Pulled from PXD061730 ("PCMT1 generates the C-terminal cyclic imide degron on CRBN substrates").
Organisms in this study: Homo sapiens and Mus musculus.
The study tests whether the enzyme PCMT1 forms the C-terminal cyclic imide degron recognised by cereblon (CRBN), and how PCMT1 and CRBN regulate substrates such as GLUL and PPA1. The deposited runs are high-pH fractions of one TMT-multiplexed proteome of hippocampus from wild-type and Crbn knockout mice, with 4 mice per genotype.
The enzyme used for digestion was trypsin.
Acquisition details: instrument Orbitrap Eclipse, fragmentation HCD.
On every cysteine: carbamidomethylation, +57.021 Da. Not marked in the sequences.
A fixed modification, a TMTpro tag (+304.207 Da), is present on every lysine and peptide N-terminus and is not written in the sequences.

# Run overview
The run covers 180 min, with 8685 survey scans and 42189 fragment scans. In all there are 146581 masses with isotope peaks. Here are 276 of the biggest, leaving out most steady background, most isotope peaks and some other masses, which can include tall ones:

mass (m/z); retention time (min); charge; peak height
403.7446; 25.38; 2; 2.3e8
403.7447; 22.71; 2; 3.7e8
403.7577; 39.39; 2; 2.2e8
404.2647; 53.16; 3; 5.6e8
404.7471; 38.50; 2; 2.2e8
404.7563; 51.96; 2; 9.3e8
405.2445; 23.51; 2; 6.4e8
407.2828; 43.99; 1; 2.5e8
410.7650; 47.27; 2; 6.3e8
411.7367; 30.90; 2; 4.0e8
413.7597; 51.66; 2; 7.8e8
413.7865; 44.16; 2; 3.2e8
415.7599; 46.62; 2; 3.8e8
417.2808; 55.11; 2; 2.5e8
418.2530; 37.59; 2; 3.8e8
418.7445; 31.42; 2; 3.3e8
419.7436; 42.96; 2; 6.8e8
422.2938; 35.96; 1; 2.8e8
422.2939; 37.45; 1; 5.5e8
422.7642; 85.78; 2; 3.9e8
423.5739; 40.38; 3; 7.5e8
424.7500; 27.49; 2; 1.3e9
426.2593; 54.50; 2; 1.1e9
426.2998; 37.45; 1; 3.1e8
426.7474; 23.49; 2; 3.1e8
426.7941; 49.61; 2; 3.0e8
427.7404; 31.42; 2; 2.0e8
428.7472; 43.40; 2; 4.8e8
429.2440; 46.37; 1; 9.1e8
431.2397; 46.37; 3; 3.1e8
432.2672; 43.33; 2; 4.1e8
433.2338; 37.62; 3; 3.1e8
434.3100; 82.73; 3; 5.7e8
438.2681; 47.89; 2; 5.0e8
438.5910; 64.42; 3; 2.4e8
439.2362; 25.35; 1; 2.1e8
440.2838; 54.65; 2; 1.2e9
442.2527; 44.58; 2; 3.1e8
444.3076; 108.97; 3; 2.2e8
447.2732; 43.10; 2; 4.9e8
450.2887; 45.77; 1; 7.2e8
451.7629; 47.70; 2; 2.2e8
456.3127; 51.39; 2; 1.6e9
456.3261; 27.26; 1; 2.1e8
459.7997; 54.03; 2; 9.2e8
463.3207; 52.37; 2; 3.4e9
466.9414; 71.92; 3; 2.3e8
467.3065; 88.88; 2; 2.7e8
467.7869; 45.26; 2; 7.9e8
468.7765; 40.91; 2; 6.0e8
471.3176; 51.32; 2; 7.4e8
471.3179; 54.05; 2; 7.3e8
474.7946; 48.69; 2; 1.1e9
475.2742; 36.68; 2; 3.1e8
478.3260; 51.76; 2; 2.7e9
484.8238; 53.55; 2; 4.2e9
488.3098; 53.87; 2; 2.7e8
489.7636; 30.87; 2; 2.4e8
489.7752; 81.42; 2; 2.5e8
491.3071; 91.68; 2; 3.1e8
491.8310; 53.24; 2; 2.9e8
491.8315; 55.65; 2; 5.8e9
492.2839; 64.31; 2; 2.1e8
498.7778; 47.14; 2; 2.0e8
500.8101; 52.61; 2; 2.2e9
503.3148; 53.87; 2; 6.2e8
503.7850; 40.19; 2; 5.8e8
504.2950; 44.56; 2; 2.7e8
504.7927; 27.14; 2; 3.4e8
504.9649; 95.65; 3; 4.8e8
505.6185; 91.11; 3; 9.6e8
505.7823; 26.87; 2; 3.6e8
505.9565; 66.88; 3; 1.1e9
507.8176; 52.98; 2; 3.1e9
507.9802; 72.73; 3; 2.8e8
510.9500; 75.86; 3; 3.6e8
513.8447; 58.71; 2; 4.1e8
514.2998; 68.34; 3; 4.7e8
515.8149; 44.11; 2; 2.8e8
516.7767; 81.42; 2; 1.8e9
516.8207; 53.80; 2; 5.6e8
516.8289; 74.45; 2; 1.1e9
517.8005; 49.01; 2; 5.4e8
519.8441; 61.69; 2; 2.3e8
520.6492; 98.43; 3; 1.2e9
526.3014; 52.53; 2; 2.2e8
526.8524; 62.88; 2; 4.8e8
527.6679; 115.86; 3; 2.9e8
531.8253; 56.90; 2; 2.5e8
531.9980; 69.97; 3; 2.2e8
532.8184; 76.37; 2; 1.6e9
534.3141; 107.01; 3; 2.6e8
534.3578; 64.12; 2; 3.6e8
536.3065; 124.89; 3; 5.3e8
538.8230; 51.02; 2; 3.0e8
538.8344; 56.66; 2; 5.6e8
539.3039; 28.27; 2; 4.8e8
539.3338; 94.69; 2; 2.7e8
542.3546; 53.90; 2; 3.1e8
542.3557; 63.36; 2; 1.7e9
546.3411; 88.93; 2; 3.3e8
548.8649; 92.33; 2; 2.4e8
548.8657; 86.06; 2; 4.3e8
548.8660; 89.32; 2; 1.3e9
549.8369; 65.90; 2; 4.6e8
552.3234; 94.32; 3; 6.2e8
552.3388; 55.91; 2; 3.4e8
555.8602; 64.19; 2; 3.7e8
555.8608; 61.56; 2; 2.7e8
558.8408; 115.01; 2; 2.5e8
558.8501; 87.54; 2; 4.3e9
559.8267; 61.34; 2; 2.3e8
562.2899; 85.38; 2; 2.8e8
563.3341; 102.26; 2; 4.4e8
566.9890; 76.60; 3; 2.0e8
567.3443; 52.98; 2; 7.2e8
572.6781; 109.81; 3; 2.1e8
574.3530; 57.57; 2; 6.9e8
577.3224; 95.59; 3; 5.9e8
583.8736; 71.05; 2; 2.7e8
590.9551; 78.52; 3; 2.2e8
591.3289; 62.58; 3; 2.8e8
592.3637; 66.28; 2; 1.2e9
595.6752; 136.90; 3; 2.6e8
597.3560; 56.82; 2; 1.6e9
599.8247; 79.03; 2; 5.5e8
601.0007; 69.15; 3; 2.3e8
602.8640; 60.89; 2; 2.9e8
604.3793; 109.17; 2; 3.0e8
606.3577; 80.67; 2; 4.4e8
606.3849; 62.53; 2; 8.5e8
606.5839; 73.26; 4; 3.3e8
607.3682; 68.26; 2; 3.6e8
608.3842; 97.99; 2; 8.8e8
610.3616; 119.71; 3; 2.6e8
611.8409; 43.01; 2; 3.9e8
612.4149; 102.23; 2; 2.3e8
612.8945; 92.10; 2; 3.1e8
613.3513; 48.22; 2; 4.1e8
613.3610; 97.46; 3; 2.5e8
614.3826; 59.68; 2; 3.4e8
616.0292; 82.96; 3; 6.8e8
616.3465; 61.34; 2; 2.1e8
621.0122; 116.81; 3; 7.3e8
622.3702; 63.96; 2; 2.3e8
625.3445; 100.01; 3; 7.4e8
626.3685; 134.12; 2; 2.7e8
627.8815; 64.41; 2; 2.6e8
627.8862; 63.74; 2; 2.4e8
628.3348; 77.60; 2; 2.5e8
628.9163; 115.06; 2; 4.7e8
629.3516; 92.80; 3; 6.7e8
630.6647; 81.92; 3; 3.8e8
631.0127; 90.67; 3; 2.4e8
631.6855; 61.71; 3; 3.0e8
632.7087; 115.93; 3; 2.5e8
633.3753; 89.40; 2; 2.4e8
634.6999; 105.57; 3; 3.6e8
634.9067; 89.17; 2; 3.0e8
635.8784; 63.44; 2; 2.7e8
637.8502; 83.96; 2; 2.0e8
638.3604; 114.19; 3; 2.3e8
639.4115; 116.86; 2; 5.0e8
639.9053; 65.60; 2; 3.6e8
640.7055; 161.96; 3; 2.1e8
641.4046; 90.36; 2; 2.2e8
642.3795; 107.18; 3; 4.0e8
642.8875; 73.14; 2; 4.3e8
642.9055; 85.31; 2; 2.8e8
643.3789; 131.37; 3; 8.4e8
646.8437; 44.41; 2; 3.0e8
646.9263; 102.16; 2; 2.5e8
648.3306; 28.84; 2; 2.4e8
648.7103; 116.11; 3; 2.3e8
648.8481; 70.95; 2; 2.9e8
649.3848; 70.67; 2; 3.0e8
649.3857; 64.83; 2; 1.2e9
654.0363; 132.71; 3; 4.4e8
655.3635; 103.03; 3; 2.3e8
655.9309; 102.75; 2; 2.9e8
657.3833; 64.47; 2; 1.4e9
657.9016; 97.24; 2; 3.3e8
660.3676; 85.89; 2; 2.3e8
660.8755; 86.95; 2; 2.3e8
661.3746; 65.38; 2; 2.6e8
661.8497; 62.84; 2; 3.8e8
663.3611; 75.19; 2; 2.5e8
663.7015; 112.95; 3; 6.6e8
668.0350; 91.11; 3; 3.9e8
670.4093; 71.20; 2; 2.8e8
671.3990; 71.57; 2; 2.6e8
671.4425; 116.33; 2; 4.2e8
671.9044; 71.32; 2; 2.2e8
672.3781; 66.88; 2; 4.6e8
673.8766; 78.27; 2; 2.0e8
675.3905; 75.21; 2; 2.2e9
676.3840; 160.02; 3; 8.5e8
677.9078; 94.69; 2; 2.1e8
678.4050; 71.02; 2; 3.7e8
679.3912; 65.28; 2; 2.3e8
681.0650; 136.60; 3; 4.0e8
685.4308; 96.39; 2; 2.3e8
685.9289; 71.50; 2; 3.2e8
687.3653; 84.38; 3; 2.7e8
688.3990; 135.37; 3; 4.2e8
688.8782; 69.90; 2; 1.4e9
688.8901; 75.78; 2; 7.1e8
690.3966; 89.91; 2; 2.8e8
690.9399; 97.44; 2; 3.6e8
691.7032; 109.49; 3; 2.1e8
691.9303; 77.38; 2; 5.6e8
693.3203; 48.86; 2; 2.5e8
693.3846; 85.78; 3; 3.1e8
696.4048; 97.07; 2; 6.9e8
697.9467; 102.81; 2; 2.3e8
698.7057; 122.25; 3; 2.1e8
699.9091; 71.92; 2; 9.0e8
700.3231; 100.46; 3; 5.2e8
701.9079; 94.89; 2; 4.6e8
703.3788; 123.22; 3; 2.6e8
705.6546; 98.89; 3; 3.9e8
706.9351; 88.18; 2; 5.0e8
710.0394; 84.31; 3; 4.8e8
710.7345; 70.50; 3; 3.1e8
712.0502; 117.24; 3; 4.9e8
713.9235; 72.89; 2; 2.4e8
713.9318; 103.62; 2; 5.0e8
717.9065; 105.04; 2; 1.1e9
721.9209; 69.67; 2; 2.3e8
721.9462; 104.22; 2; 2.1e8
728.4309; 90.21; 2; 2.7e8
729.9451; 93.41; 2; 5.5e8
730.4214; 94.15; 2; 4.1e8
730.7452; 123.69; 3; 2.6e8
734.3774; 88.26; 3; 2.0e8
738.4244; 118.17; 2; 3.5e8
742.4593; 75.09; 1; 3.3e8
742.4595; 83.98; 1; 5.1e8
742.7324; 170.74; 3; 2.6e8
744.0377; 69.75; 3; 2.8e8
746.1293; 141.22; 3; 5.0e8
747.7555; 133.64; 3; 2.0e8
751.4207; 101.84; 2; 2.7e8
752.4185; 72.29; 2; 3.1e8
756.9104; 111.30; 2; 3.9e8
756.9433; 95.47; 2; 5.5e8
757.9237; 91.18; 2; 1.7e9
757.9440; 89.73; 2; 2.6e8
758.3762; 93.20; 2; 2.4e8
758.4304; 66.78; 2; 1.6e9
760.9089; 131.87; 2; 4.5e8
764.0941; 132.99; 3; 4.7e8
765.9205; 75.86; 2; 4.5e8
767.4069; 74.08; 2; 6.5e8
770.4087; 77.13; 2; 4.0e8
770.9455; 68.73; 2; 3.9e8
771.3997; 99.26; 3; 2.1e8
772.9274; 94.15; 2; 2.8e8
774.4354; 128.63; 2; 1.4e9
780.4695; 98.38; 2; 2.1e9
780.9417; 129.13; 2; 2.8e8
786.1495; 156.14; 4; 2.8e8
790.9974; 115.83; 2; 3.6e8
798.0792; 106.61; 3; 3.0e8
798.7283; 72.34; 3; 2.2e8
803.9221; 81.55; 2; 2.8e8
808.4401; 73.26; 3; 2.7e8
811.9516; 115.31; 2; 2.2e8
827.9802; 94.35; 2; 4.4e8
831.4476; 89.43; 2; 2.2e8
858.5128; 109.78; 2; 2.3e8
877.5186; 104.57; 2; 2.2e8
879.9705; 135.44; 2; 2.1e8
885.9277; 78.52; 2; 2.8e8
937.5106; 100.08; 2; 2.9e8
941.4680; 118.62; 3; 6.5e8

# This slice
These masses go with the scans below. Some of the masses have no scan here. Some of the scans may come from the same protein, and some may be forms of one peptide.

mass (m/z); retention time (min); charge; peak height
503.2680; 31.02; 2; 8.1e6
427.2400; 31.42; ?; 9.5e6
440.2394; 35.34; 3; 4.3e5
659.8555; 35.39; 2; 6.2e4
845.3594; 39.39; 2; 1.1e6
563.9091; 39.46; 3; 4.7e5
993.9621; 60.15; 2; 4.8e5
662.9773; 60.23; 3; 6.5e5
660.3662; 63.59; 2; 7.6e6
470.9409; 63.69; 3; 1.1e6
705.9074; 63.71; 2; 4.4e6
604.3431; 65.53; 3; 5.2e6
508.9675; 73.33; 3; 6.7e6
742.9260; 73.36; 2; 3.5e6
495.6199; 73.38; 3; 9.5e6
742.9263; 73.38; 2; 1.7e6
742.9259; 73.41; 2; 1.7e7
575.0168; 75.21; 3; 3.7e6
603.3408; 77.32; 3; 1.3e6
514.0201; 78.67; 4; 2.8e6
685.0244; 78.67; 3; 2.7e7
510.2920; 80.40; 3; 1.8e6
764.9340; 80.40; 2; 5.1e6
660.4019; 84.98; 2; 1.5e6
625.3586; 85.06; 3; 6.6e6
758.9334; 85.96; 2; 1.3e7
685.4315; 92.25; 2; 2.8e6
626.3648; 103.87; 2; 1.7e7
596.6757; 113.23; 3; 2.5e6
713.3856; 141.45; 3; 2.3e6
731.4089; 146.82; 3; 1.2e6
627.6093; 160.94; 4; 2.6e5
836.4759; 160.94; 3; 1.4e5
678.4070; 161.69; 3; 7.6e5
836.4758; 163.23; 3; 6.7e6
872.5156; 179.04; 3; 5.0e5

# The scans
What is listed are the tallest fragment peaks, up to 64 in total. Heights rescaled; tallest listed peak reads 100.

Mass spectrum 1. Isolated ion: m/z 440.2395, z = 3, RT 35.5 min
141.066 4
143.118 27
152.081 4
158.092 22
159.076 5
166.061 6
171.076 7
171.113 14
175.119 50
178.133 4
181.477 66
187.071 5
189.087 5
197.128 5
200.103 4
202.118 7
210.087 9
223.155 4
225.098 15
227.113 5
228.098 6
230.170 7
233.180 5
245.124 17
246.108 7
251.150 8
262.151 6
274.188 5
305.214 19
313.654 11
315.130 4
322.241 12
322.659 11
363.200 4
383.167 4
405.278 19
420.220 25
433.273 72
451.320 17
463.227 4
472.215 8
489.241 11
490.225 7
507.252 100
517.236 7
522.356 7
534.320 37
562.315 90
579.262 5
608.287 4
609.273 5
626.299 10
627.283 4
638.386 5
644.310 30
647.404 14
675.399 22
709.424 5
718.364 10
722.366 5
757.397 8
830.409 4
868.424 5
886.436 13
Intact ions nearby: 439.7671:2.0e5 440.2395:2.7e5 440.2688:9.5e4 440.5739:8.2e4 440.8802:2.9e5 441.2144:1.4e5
Match: QELHSGTSR [99%]
From: Processing of 1, ribonuclease P/MRP family, (S. cerevisiae) (Pop1, Q8K205)
Ions assigned:
  141.066 internal GT-H2O
  158.092 y1-NH3
  159.076 internal GT
  171.076 internal TS-H2O
  175.119 y1
  189.087 internal TS
  223.155 internal LH-CO
  225.098 internal HS
  228.098 internal SGT-H2O
  245.124 y2-NH3
  246.108 internal SGT
  251.150 internal LH
  262.151 y2
  305.214 cleaved tag
  313.654 y6-H2O^2+
  322.659 y6^2+
  363.200 y3
  383.167 internal HSGT
  405.278 a1
  420.220 y4
  433.273 b1
  489.241 y5-H2O
  490.225 y5-NH3
  507.252 y5
  534.320 a2
  562.315 b2
  626.299 y6-H2O
  627.283 y6-NH3
  644.310 y6
  647.404 a3
  675.399 b3
  757.397 y7
  868.424 y8-H2O
  886.436 y8

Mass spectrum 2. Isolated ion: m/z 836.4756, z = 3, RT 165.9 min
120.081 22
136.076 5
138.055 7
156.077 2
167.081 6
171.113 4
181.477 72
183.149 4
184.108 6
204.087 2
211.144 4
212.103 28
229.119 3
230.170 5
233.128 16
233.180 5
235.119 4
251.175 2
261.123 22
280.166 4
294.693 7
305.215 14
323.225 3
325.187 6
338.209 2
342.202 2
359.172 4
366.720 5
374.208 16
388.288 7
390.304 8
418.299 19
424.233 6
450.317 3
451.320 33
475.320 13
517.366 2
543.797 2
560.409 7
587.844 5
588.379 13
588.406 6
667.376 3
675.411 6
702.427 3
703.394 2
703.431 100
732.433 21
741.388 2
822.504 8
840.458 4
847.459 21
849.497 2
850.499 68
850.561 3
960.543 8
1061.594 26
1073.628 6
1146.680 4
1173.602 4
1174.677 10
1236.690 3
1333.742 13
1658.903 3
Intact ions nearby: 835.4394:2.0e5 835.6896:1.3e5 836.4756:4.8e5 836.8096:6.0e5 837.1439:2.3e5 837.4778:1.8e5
Match: LGLDFPNLPYLIDGSHK [99%]
From: Glutathione S-transferase Mu 1 (Gstm1, P10649) (or a close relative)
Ions assigned:
  120.081 immonium F
  136.076 immonium Y
  171.113 internal GL
  183.149 internal LP-CO
  184.108 internal PN-CO
  211.144 internal LP
  212.103 internal PN
  229.119 internal LD
  233.128 internal PY-CO
  261.123 internal PY
  294.693 y2^2+
  305.215 cleaved tag
  325.187 internal PNL
  338.209 y3^2+
  342.202 internal LID
  359.172 internal FPN
  366.720 y4^2+
  374.208 internal LPY
  390.304 a1
  418.299 b1
  424.233 y5^2+
  451.320 y1
  475.320 b2
  560.409 a3
  588.379 y2
  588.406 b3
  667.376 y9^2+
  675.411 y3
  703.431 b4
  732.433 y4
  822.504 a5
  847.459 y5
  850.499 b5
  960.543 y6
  1061.594 b7
  1073.628 y7
  1146.680 a8
  1174.677 b8
  1236.690 y8
  1333.742 y9

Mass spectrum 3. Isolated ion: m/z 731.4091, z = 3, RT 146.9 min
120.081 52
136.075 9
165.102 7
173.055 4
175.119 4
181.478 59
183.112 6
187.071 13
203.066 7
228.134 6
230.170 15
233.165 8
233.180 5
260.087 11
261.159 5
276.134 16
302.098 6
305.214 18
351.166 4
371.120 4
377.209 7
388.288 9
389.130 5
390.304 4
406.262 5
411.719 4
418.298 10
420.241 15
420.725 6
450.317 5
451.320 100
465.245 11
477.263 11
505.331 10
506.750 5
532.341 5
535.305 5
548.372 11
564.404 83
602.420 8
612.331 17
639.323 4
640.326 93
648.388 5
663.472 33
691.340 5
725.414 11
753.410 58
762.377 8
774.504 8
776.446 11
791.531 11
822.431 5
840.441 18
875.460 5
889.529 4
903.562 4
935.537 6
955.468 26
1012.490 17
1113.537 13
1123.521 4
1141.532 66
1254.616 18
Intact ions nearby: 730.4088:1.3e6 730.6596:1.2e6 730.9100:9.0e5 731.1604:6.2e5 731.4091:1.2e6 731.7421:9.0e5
Match: unknown

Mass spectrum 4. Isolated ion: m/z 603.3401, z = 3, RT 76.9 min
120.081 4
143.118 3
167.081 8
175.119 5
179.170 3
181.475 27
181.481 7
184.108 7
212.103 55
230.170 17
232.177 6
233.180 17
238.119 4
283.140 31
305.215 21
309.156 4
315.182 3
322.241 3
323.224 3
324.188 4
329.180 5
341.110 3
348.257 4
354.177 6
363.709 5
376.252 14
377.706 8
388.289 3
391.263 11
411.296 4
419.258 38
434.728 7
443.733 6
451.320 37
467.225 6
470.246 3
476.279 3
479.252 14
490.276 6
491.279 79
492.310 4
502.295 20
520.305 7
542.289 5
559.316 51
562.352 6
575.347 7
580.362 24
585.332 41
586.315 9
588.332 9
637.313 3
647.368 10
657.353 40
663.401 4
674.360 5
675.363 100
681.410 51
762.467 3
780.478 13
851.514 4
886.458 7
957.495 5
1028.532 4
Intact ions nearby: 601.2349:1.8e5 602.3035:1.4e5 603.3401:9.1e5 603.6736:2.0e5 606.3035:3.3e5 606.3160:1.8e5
Match: ADPSPNAAVTEK [99%]
From: Membrane-bound glycerophospholipid O-acyltransferase 2 (Mboat2, Q8R3I2)
Ions assigned:
  184.108 internal PN-CO
  212.103 internal PN
  283.140 internal PNA
  305.215 cleaved tag
  348.257 a1
  354.177 internal PNAA
  376.252 b1
  451.320 y1
  467.225 internal PSPNA
  491.279 b2
  562.352 y2-H2O
  580.362 y2
  588.332 b3
  647.368 a4
  657.353 b4-H2O
  663.401 y3-H2O
  675.363 b4
  681.410 y3
  762.467 y4-H2O
  780.478 y4
  851.514 y5
  886.458 b6
  957.495 b7
  1028.532 b8

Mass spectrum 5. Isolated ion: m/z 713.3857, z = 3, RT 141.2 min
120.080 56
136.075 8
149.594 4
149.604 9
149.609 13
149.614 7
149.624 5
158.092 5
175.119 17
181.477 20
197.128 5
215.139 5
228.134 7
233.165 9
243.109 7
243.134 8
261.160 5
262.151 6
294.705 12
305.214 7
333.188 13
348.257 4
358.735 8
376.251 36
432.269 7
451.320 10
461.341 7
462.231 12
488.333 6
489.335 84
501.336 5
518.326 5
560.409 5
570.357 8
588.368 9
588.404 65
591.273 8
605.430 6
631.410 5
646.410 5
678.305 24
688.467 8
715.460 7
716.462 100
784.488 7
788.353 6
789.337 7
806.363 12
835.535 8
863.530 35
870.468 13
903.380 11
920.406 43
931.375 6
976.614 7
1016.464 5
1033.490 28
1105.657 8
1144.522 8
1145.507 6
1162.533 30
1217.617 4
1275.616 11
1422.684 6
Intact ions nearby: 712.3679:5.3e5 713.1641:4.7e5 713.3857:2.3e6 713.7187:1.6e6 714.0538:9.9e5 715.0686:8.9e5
Match: AIVQFLEINQSEEASR [99%]
From: WD repeat and FYVE domain-containing protein 3 (Wdfy3, Q6VNB8)
Ions assigned:
  120.080 immonium F
  158.092 y1-NH3
  175.119 y1
  215.139 internal LE-CO
  228.134 internal VQ
  233.165 internal FL-CO
  243.109 internal NQ
  243.134 internal LE
  261.160 internal FL
  262.151 y2
  305.214 cleaved tag
  333.188 y3
  348.257 a1
  376.251 b1
  461.341 a2
  462.231 y4
  489.335 b2
  560.409 a3
  588.404 b3
  591.273 y5
  678.305 y6
  688.467 a4
  716.462 b4
  788.353 y7-H2O
  789.337 y7-NH3
  806.363 y7
  835.535 a5
  863.530 b5
  903.380 y8-NH3
  920.406 y8
  976.614 b6
  1016.464 y9-NH3
  1033.490 y9
  1105.657 b7
  1144.522 y10-H2O
  1145.507 y10-NH3
  1162.533 y10
  1275.616 y11
  1422.684 y12

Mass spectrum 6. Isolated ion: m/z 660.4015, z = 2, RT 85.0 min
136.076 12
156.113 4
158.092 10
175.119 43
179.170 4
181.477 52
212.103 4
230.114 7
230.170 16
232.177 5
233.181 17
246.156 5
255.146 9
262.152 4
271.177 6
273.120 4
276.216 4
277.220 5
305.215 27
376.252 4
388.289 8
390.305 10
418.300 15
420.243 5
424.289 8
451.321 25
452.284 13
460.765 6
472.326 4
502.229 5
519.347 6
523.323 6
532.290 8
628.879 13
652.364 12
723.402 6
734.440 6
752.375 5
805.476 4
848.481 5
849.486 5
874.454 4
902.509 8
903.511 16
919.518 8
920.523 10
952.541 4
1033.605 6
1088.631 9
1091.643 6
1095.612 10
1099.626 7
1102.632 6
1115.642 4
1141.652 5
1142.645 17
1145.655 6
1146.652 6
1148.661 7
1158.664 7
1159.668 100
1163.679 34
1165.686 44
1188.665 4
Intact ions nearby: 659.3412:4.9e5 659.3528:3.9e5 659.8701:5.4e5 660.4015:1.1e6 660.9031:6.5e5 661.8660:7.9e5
Match: ITQSNAILR [99%]
From: Glutathione S-transferase Mu 1 (Gstm1, P10649) (or a close relative)
Ions assigned:
  158.092 y1-NH3
  175.119 y1
  271.177 y2-NH3
  305.215 cleaved tag
  390.305 a1
  418.300 b1
  472.326 y4
  519.347 b2
  734.440 b4
  848.481 b5
  849.486 b5 iso1
  902.509 y8
  919.518 b6

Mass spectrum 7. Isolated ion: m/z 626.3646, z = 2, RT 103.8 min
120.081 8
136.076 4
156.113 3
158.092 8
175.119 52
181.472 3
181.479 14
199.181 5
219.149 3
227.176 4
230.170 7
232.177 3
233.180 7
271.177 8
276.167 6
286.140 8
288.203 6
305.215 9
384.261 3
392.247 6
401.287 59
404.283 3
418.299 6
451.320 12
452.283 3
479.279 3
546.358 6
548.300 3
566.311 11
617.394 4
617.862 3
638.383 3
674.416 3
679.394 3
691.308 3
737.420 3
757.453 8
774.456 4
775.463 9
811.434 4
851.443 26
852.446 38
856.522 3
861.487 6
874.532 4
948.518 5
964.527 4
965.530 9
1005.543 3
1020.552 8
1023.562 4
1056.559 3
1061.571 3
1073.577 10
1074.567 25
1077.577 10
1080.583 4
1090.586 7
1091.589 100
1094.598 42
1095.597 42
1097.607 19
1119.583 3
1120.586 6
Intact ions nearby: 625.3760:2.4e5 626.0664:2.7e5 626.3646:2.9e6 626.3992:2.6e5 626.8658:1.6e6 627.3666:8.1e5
Match: SSSLGDLLR [99%]
From: Pleckstrin homology domain-containing family O member 2 (Plekho2, Q8K124)
Ions assigned:
  158.092 y1-NH3
  175.119 y1
  271.177 y2-NH3
  286.140 internal LGD
  288.203 y2
  305.215 cleaved tag
  384.261 y3-NH3
  392.247 b1
  401.287 y3
  479.279 b2
  548.300 b3-H2O
  566.311 b3
  679.394 b4
  851.443 b6
  964.527 b7

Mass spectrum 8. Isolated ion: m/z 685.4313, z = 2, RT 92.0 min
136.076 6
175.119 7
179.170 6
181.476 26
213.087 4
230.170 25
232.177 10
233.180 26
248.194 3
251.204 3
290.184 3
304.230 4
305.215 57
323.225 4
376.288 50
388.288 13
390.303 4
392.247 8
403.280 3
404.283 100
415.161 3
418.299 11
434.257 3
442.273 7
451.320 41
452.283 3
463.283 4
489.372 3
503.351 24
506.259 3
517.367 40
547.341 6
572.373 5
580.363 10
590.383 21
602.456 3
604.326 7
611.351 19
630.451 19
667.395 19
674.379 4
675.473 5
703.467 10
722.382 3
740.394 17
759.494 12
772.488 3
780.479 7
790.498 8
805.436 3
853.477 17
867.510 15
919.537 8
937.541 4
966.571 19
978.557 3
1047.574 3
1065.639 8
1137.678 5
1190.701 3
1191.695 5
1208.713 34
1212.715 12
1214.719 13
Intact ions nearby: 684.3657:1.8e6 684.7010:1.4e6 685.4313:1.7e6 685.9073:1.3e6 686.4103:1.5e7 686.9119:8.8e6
Match: VVSLSEK [99%]
From: Calsequestrin-2 (Casq2, O09161)
Ions assigned:
  305.215 cleaved tag
  376.288 a1
  404.283 b1
  434.257 y5^2+
  451.320 y1
  503.351 b2
  572.373 b3-H2O
  580.363 y2
  590.383 b3
  667.395 y3
  675.473 a4
  703.467 b4
  772.488 b5-H2O
  780.479 y4
  790.498 b5
  867.510 y5
  919.537 b6
  966.571 y6

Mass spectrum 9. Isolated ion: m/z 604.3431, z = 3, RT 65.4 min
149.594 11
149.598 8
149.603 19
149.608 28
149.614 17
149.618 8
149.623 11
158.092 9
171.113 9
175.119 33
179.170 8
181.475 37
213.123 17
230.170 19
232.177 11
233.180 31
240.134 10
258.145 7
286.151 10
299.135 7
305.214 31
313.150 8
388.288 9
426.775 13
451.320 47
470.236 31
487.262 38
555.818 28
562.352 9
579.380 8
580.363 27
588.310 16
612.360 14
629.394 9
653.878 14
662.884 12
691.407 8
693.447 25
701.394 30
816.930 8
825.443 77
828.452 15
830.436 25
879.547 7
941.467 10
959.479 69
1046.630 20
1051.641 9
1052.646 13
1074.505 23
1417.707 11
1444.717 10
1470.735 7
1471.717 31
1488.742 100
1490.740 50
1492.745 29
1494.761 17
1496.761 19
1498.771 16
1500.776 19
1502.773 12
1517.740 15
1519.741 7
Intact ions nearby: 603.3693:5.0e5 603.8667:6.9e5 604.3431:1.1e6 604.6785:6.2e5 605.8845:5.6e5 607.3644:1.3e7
Match: KDEELTPSQR [99%]
From: Membrane-bound glycerophospholipid O-acyltransferase 2 (Mboat2, Q8R3I2)
Ions assigned:
  158.092 y1-NH3
  175.119 y1
  286.151 y2-NH3
  305.214 cleaved tag
  313.150 internal PSQ
  426.775 b2^2+
  470.236 y4-NH3
  487.262 y4
  555.818 b4^2+
  588.310 y5
  612.360 b5^2+
  653.878 b6-H2O^2+
  662.884 b6^2+
  701.394 y6
  830.436 y7
  941.467 y8-H2O
  959.479 y8
  1074.505 y9

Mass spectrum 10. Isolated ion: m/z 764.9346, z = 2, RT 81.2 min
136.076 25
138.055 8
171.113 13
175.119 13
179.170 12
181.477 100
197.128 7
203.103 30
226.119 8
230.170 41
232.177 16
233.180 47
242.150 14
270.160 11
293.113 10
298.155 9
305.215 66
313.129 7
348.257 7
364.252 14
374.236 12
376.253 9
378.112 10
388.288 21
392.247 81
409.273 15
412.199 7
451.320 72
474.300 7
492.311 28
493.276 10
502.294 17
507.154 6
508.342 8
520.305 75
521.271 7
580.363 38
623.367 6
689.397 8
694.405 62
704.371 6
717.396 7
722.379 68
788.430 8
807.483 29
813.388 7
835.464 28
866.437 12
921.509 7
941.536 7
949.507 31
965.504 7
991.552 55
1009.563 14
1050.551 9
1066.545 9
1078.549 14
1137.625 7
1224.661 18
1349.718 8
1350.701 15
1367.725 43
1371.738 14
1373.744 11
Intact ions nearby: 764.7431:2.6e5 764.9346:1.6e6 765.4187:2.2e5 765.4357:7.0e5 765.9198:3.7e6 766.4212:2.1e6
Match: SQW[Oxidation]LNEK [90%]
From: Glutathione S-transferase Mu 1 (Gstm1, P10649) (or a close relative)
Ions assigned:
  305.215 cleaved tag
  364.252 a1
  392.247 b1
  451.320 y1
  492.311 a2
  502.294 b2-H2O
  520.305 b2
  580.363 y2
  694.405 y3
  704.371 b3-H2O
  722.379 b3
  807.483 y4
  835.464 b4
  921.509 a5
  949.507 b5
  991.552 y5-H2O
  1009.563 y5
  1050.551 a6
  1078.549 b6
  1137.625 y6

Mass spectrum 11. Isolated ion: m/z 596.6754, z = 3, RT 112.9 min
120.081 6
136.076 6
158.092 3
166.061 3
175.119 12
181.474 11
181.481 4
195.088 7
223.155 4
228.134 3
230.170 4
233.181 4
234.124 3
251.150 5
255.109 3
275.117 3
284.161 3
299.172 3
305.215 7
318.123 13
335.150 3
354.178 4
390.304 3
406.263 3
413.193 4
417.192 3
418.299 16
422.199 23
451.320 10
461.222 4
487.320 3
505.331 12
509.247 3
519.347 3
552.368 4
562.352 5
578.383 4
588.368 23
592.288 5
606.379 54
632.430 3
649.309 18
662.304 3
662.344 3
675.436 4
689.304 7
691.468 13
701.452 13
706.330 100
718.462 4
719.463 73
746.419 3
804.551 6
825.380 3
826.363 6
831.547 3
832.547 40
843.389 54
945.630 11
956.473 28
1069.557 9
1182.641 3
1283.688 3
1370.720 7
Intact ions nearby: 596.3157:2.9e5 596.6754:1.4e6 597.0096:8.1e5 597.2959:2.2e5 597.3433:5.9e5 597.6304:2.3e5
Match: LSTLILHGGGTVCR [99%]
From: Telomeric repeat-binding factor 2-interacting protein 1 (Terf2ip, Q91VL8)
Ions assigned:
  158.092 y1-NH3
  175.119 y1
  195.088 internal HG
  223.155 internal LH-CO
  251.150 internal LH
  305.215 cleaved tag
  318.123 y2-NH3
  335.150 y2
  390.304 a1
  413.193 y8-H2O^2+
  417.192 y3-NH3
  418.299 b1
  422.199 y8^2+
  487.320 b2-H2O
  505.331 b2
  578.383 a3
  588.368 b3-H2O
  592.288 y5
  606.379 b3
  649.309 y6
  689.304 y7-NH3
  691.468 a4
  701.452 b4-H2O
  706.330 y7
  719.463 b4
  804.551 a5
  825.380 y8-H2O
  826.363 y8-NH3
  832.547 b5
  843.389 y8
  945.630 b6
  956.473 y9
  1069.557 y10
  1182.641 y11
  1283.688 y12
  1370.720 y13

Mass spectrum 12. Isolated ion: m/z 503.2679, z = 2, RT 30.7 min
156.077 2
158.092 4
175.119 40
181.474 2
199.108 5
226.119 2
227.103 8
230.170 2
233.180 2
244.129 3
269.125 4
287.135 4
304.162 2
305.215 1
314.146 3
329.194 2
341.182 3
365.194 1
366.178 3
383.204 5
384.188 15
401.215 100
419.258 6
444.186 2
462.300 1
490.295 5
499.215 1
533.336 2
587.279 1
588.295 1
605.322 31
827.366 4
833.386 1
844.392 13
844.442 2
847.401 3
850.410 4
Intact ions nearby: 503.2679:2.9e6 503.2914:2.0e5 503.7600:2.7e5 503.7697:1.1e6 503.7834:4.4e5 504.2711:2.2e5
Match: not identified

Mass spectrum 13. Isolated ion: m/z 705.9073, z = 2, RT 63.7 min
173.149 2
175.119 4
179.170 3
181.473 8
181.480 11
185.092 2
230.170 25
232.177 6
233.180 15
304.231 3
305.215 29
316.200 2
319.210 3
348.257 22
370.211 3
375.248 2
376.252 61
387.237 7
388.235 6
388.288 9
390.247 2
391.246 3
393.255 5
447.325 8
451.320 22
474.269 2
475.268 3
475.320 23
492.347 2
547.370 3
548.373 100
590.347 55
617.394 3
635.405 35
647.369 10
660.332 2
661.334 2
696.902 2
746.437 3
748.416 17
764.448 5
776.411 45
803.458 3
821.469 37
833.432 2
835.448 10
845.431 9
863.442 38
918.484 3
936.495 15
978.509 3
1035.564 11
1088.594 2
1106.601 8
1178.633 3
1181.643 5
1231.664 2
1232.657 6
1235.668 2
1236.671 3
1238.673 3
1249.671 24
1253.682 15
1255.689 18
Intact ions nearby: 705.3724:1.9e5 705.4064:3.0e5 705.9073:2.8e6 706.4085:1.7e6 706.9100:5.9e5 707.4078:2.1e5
Match: AVN[Deamidated]GESPK [99%]
From: Centrosomal protein of 170 kDa (Cep170, Q6A065)
Ions assigned:
  185.092 internal SP
  305.215 cleaved tag
  348.257 a1
  376.252 b1
  447.325 a2
  451.320 y1
  475.320 b2
  548.373 y2
  590.347 b3
  617.394 y3-H2O
  635.405 y3
  647.369 b4
  696.902 p-H2O^2+
  746.437 y4-H2O
  748.416 a5
  764.448 y4
  776.411 b5
  803.458 y5-H2O
  821.469 y5
  835.448 a6
  845.431 b6-H2O
  863.442 b6
  918.484 y6-H2O
  936.495 y6
  1035.564 y7

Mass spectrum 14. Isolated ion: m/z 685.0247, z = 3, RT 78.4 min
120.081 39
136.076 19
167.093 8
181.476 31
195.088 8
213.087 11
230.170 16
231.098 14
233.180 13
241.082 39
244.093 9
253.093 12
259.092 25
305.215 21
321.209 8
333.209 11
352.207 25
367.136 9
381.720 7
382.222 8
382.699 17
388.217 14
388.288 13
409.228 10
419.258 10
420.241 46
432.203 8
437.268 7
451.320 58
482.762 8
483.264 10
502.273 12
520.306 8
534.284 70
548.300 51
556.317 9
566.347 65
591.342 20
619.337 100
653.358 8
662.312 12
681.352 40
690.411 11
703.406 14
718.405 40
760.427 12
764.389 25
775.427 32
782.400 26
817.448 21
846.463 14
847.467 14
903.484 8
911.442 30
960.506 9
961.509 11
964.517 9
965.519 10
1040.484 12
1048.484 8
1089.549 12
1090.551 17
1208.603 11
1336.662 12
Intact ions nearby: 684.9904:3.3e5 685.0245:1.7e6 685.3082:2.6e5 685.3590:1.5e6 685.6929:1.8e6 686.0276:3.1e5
Match: DQAVGAGGEFGGHDK [99%]
From: Vesicular inhibitory amino acid transporter (Slc32a1, O35633)
Ions assigned:
  120.081 immonium F
  167.093 internal GH-CO
  195.088 internal GH
  244.093 internal GGE
  253.093 internal HD
  305.215 cleaved tag
  352.207 y3^2+
  367.136 internal GGHD
  409.228 y5^2+
  420.241 b1
  451.320 y1
  482.762 y6^2+
  520.306 a2
  548.300 b2
  566.347 y2
  591.342 a3
  619.337 b3
  690.411 a4
  703.406 y3
  718.405 b4
  760.427 y4
  775.427 b5
  817.448 y5
  846.463 b6
  847.467 b6 iso1
  903.484 b7
  960.506 b8
  961.509 b8 iso1
  964.517 y6
  965.519 y6 iso1
  1089.549 b9

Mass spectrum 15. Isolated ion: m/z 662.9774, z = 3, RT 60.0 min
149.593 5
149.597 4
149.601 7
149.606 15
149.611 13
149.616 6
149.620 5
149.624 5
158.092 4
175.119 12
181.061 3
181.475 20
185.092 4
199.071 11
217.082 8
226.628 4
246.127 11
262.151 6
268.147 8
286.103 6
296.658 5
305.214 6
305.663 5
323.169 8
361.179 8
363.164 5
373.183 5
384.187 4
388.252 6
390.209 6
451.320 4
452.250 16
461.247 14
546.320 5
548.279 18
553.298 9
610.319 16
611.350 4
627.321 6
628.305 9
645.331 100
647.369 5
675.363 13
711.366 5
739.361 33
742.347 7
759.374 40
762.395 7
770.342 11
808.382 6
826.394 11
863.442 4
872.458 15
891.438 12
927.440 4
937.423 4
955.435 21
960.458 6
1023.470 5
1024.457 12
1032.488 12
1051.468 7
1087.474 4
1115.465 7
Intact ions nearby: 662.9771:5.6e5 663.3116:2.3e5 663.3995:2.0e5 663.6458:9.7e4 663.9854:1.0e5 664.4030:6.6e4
Match: M[Oxidation]TGESECLNPSAQSR [99%]
From: STE20-like serine/threonine-protein kinase (Slk, O54988)
Ions assigned:
  158.092 y1-NH3
  175.119 y1
  185.092 internal PS
  199.071 internal ES-H2O
  217.082 internal ES
  262.151 y2
  305.214 cleaved tag
  323.169 y6^2+
  373.183 y3-NH3
  384.187 internal PSAQ
  390.209 y3
  452.250 b1
  461.247 y4
  546.320 b3-CH4SO
  548.279 y5
  553.298 b2
  610.319 b3
  627.321 y6-H2O
  628.305 y6-NH3
  645.331 y6
  675.363 b4-CH4SO
  711.366 a4
  739.361 b4
  742.347 y7-NH3
  759.374 y7
  762.395 b5-CH4SO
  808.382 b5-H2O
  826.394 b5
  872.458 y8
  891.438 b6-CH4SO
  927.440 a6
  937.423 b6-H2O
  955.435 b6
  1032.488 y9
  1051.468 b7-CH4SO
  1087.474 a7
  1115.465 b7

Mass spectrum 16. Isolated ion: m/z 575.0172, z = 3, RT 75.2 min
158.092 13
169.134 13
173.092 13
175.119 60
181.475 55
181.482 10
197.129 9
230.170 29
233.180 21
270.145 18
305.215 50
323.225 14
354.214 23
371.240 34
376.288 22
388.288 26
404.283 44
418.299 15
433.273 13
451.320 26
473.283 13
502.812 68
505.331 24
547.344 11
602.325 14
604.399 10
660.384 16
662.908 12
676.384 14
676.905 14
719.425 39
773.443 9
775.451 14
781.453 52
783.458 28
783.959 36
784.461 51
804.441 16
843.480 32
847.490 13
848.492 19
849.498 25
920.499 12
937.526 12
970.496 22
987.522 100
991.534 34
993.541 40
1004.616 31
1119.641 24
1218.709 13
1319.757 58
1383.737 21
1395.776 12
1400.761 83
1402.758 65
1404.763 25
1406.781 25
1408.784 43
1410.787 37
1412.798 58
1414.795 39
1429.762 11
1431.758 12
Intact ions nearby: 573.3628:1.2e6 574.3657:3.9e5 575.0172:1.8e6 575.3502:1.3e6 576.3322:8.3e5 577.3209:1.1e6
Match: VTVDSNKPVR [99%]
From: STE20-like serine/threonine-protein kinase (Slk, O54988)
Ions assigned:
  158.092 y1-NH3
  175.119 y1
  305.215 cleaved tag
  354.214 y3-NH3
  371.240 y3
  376.288 a1
  404.283 b1
  502.812 y6^2+
  505.331 b2
  604.399 b3
  660.384 y9^2+
  676.905 b7^2+
  719.425 b4
  920.499 b6
  1004.616 y6
  1119.641 y7
  1218.709 y8
  1319.757 y9

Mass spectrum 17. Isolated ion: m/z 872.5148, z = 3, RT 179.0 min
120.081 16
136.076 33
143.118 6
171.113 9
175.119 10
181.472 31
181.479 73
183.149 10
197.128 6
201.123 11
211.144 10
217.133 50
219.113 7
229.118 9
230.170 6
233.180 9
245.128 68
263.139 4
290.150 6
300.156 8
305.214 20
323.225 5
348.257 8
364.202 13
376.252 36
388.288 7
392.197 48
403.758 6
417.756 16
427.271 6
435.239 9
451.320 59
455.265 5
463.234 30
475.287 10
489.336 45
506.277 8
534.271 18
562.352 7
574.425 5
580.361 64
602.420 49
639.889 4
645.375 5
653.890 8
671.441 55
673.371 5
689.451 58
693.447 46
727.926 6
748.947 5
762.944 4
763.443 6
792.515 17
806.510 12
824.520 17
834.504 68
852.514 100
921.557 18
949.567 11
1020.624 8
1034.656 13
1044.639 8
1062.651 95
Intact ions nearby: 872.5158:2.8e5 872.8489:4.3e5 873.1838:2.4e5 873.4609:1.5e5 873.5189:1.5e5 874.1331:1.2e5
Match: ALLSYPLPFFAAVEVLEK [99%]
From: Vesicular inhibitory amino acid transporter (Slc32a1, O35633)
Ions assigned:
  120.081 immonium F
  136.076 immonium Y
  143.118 internal AV-CO
  171.113 internal AV
  183.149 internal PL-CO
  201.123 internal LS
  211.144 internal PL
  217.133 internal PF-CO
  219.113 internal FA
  229.118 internal VE
  245.128 internal PF
  290.150 internal FAA
  300.156 internal AVE
  305.214 cleaved tag
  348.257 a1
  376.252 b1
  392.197 internal PFF
  451.320 y1
  455.265 internal PLPF
  463.234 internal PFFA
  489.336 b2
  534.271 internal PFFAA
  562.352 y2-H2O
  574.425 a3
  580.361 y2
  602.420 b3
  671.441 b4-H2O
  673.371 internal PLPFFA
  689.451 b4
  693.447 y3
  792.515 y4
  824.520 a5
  834.504 b5-H2O
  852.514 b5
  921.557 y5
  949.567 b6
  1020.624 y6
  1034.656 a7
  1044.639 b7-H2O
  1062.651 b7

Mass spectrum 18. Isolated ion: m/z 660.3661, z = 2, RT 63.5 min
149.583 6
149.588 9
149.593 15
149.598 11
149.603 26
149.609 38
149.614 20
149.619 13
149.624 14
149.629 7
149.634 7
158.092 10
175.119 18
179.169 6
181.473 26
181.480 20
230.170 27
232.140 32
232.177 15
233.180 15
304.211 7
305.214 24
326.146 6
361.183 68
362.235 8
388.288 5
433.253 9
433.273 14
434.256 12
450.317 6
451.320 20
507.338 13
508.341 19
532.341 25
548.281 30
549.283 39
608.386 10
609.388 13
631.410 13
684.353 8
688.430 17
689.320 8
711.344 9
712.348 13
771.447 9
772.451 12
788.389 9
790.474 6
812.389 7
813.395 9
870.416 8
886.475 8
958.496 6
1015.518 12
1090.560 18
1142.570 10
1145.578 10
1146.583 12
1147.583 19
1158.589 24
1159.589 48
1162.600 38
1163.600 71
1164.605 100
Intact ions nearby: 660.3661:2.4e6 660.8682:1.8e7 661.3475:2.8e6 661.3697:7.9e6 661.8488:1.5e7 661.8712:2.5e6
Match: GAVVGVGDEGR [99%]
From: BCL11 transcription factor A (Bcl11a, Q9QYE3)
Ions assigned:
  158.092 y1-NH3
  175.119 y1
  232.140 y2
  305.214 cleaved tag
  361.183 y3
  362.235 b1
  433.273 b2
  532.341 b3
  631.410 b4
  688.430 b5
  689.320 y7
  788.389 y8
  958.496 y10

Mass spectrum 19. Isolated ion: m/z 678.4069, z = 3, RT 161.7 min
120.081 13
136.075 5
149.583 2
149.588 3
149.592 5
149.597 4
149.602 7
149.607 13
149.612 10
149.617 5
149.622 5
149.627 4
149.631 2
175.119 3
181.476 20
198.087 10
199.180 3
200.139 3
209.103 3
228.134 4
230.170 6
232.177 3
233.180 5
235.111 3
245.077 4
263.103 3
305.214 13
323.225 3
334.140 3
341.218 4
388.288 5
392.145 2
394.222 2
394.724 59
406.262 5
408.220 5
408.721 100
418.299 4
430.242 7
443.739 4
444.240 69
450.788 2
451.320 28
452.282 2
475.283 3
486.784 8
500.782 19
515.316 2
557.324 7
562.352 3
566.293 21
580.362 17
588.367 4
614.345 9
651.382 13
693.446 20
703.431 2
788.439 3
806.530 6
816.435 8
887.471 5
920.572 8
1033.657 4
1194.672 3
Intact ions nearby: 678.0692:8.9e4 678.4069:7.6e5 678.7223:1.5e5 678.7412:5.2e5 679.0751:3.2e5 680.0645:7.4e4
Match: TCLHAILNILEK [99%]
From: MKIAA0225 protein (Nup205, Q6ZQG1)
Ions assigned:
  200.139 internal LN-CO
  209.103 internal HA
  228.134 internal LN
  305.214 cleaved tag
  341.218 internal ILN
  406.262 b1
  408.721 b4^2+
  444.240 b5^2+
  451.320 y1
  452.282 y9^3+
  500.782 b6^2+
  557.324 b7^2+
  562.352 y2-H2O
  566.293 b2
  580.362 y2
  614.345 b8^2+
  651.382 a3
  693.446 y3
  788.439 a4
  806.530 y4
  816.435 b4
  887.471 b5
  920.572 y5
  1033.657 y6

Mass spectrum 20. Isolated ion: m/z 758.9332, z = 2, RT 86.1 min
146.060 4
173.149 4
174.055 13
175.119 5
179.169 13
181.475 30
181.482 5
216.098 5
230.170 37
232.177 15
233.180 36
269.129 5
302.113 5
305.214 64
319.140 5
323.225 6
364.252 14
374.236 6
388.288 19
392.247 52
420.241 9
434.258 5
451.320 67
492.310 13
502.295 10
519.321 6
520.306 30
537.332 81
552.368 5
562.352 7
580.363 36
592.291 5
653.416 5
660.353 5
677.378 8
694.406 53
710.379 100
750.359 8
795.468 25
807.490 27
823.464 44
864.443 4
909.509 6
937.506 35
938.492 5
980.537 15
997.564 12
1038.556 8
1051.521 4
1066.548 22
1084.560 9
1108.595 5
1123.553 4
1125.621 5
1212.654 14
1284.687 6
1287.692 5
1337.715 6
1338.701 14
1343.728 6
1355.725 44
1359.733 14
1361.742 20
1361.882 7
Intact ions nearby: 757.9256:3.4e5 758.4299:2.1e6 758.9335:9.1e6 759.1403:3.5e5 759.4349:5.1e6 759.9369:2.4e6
Against scan 10, this peptide measures about 12.00 Da lighter. Recurring here: scan 10's b1, b2, y1, y2, y3 and y4. Moved by the same mass: scan 10's b3 to 710.379, b4 to 823.464, b5 to 937.506, b6 to 1066.548, y5 to 997.564.
Match: SQW[Trp->Kynurenin]LNEK [90%]
From: Glutathione S-transferase Mu 1 (Gstm1, P10649) (or a close relative)
Ions assigned:
  305.214 cleaved tag
  319.140 internal QW[Trp->Kynurenin]
  364.252 a1
  392.247 b1
  451.320 y1
  492.310 a2
  502.295 b2-H2O
  520.306 b2
  562.352 y2-H2O
  580.363 y2
  677.378 y3-NH3
  694.406 y3
  710.379 b3
  795.468 a4
  807.490 y4
  823.464 b4
  909.509 a5
  937.506 b5
  980.537 y5-NH3
  997.564 y5
  1038.556 a6
  1066.548 b6
  1108.595 y6-NH3
  1125.621 y6

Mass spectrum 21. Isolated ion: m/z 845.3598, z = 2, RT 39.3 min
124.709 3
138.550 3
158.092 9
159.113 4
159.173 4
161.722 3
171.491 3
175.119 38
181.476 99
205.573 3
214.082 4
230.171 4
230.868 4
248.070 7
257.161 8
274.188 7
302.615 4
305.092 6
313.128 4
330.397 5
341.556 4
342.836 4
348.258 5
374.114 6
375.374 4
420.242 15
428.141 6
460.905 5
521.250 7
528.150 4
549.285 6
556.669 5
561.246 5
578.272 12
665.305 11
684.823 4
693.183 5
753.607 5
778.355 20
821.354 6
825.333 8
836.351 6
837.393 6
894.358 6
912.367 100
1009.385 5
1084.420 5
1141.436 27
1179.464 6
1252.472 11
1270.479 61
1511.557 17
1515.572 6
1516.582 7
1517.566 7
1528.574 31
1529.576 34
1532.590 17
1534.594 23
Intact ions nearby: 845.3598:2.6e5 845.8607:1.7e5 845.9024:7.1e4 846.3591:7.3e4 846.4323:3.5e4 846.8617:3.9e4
Match: DEGGDSCSGCSVR [99%]
From: WD repeat and FYVE domain-containing protein 3 (Wdfy3, Q6VNB8)
Ions assigned:
  158.092 y1-NH3
  175.119 y1
  248.070 internal SC
  257.161 y2-NH3
  274.188 y2
  305.092 internal CSG
  420.242 b1
  521.250 y4
  549.285 b2
  561.246 y5-NH3
  578.272 y5
  665.305 y6
  778.355 b5
  825.333 y7
  836.351 p-H2O^2+
  894.358 y8-H2O
  912.367 y8
  1009.385 y9-H2O
  1084.420 y10
  1141.436 y11
  1252.472 y12-H2O
  1270.479 y12

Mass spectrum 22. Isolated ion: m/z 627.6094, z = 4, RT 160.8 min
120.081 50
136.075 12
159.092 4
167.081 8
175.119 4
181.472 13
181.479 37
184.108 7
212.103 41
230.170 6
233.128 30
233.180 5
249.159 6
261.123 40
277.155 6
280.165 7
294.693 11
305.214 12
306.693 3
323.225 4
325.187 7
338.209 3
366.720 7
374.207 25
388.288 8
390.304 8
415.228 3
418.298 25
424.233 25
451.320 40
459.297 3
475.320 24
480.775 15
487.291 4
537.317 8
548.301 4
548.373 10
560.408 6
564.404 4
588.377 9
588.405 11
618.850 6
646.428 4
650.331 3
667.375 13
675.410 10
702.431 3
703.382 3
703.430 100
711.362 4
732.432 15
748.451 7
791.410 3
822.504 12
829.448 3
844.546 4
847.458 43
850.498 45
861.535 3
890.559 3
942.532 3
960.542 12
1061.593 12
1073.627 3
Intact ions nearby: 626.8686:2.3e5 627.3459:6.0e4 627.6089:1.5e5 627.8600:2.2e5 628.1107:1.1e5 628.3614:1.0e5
Same neutral mass as scan 2, in a different charge state, but 5 min earlier. Shared peaks include scan 2's y3^2+, y4, y4^2+, y5, y5^2+, y6, y7 and y9^2+.
Match: LGLDFPNLPYLIDGSHK [99%]
From: Glutathione S-transferase Mu 1 (Gstm1, P10649) (or a close relative)
Ions assigned:
  120.081 immonium F
  136.075 immonium Y
  184.108 internal PN-CO
  212.103 internal PN
  233.128 internal PY-CO
  249.159 internal YL-CO
  261.123 internal PY
  277.155 internal YL
  294.693 y2^2+
  305.214 cleaved tag
  325.187 internal PNL
  338.209 y3^2+
  366.720 y4^2+
  374.207 internal LPY
  390.304 a1
  415.228 y5-H2O^2+
  418.298 b1
  424.233 y5^2+
  451.320 y1
  475.320 b2
  480.775 y6^2+
  487.291 internal LPYL
  537.317 y7^2+
  560.408 a3
  588.377 y2
  588.405 b3
  618.850 y8^2+
  667.375 y9^2+
  675.410 y3
  703.430 b4
  732.432 y4
  822.504 a5
  829.448 y5-H2O
  847.458 y5
  850.498 b5
  942.532 y6-H2O
  960.542 y6
  1061.593 b7
  1073.627 y7

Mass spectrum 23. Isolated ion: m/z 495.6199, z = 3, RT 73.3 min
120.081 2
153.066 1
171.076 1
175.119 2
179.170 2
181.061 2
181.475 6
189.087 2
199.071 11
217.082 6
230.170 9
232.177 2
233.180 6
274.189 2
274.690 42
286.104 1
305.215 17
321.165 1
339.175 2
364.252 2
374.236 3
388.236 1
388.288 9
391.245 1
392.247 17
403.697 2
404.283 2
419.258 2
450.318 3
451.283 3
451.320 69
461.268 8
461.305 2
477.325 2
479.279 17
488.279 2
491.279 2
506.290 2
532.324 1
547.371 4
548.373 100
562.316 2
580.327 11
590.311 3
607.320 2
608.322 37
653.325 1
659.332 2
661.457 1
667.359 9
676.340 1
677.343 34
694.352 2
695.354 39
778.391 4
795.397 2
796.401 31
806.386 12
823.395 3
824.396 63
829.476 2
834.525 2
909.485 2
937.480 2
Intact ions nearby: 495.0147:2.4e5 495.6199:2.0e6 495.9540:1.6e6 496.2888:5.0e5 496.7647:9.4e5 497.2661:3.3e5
Match: SSESELPK [99%]
From: Centrosomal protein of 170 kDa (Cep170, Q6A065)
Ions assigned:
  189.087 internal SE-CO
  199.071 internal SE-H2O
  217.082 internal SE
  274.690 y2^2+
  305.215 cleaved tag
  364.252 a1
  392.247 b1
  451.283 a2
  451.320 y1
  461.268 b2-H2O
  479.279 b2
  548.373 y2
  580.327 a3
  590.311 b3-H2O
  608.322 b3
  661.457 y3
  667.359 a4
  677.343 b4-H2O
  695.354 b4
  796.401 a5
  806.386 b5-H2O
  824.396 b5
  909.485 a6
  937.480 b6

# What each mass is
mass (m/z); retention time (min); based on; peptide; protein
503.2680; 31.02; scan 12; not assigned; -
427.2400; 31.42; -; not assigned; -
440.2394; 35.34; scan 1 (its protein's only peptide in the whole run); QELHSGTSR; Pop1 (rests on one peptide)
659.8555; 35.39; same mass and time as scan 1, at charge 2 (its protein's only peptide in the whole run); QELHSGTSR; Pop1 (rests on one peptide)
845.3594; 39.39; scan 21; DEGGDSCSGCSVR; Wdfy3
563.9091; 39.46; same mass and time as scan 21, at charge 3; DEGGDSCSGCSVR; Wdfy3
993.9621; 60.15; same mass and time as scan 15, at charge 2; M[Oxidation]TGESECLNPSAQSR; Slk
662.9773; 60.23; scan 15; M[Oxidation]TGESECLNPSAQSR; Slk
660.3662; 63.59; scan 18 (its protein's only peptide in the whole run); GAVVGVGDEGR; Bcl11a (rests on one peptide)
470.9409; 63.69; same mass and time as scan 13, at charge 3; AVN[Deamidated]GESPK; Cep170
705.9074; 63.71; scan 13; AVN[Deamidated]GESPK; Cep170
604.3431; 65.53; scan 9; KDEELTPSQR; Mboat2
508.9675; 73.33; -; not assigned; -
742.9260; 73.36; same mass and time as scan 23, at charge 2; SSESELPK; Cep170
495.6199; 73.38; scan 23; SSESELPK; Cep170
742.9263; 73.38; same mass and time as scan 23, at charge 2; SSESELPK; Cep170
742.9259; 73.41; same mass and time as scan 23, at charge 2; SSESELPK; Cep170
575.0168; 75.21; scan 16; VTVDSNKPVR; Slk
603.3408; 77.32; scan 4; ADPSPNAAVTEK; Mboat2
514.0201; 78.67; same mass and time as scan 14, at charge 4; DQAVGAGGEFGGHDK; Slc32a1
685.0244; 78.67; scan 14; DQAVGAGGEFGGHDK; Slc32a1
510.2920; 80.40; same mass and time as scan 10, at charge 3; SQW[Oxidation]LNEK; Gstm1 (or a close relative)
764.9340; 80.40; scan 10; SQW[Oxidation]LNEK; Gstm1 (or a close relative)
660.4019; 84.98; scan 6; ITQSNAILR; Gstm1 (or a close relative)
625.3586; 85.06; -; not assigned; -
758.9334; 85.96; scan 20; SQW[Trp->Kynurenin]LNEK; Gstm1 (or a close relative)
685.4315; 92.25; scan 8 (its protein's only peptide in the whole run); VVSLSEK; Casq2 (rests on one peptide)
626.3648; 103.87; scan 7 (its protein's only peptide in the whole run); SSSLGDLLR; Plekho2 (rests on one peptide)
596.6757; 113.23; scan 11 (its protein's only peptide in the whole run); LSTLILHGGGTVCR; Terf2ip (rests on one peptide)
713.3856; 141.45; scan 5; AIVQFLEINQSEEASR; Wdfy3
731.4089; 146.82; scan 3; not assigned; -
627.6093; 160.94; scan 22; LGLDFPNLPYLIDGSHK; Gstm1 (or a close relative)
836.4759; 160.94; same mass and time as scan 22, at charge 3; LGLDFPNLPYLIDGSHK; Gstm1 (or a close relative)
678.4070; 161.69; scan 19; TCLHAILNILEK; Nup205
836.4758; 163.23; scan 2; LGLDFPNLPYLIDGSHK; Gstm1 (or a close relative)
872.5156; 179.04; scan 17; ALLSYPLPFFAAVEVLEK; Slc32a1

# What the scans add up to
- Scans 2, 6, 10, 20 and 22: 3 peptides of Glutathione S-transferase Mu 1 (Gstm1, P10649). These scans cover residues 44-50 and 53-78 of its 218 residues. Each could also come from a close relative.
- Scans 4 and 9: 2 peptides of Membrane-bound glycerophospholipid O-acyltransferase 2 (Mboat2, Q8R3I2). These scans cover residues 155-164 and 224-235 of its 519 residues.
- Scans 5 and 21: 2 peptides of WD repeat and FYVE domain-containing protein 3 (Wdfy3, Q6VNB8). These scans cover residues 107-122 and 3436-3448 of its 3508 residues.
- Scans 13 and 23: 2 peptides of Centrosomal protein of 170 kDa (Cep170, Q6A065). These scans cover residues 125-132 and 697-704 of its 1588 residues.
- Scans 14 and 17: 2 peptides of Vesicular inhibitory amino acid transporter (Slc32a1, O35633). These scans cover residues 99-113 and 390-407 of its 525 residues.
- Scans 15 and 16: 2 peptides of STE20-like serine/threonine-protein kinase (Slk, O54988). These scans cover residues 292-301 and 1204-1218 of its 1233 residues.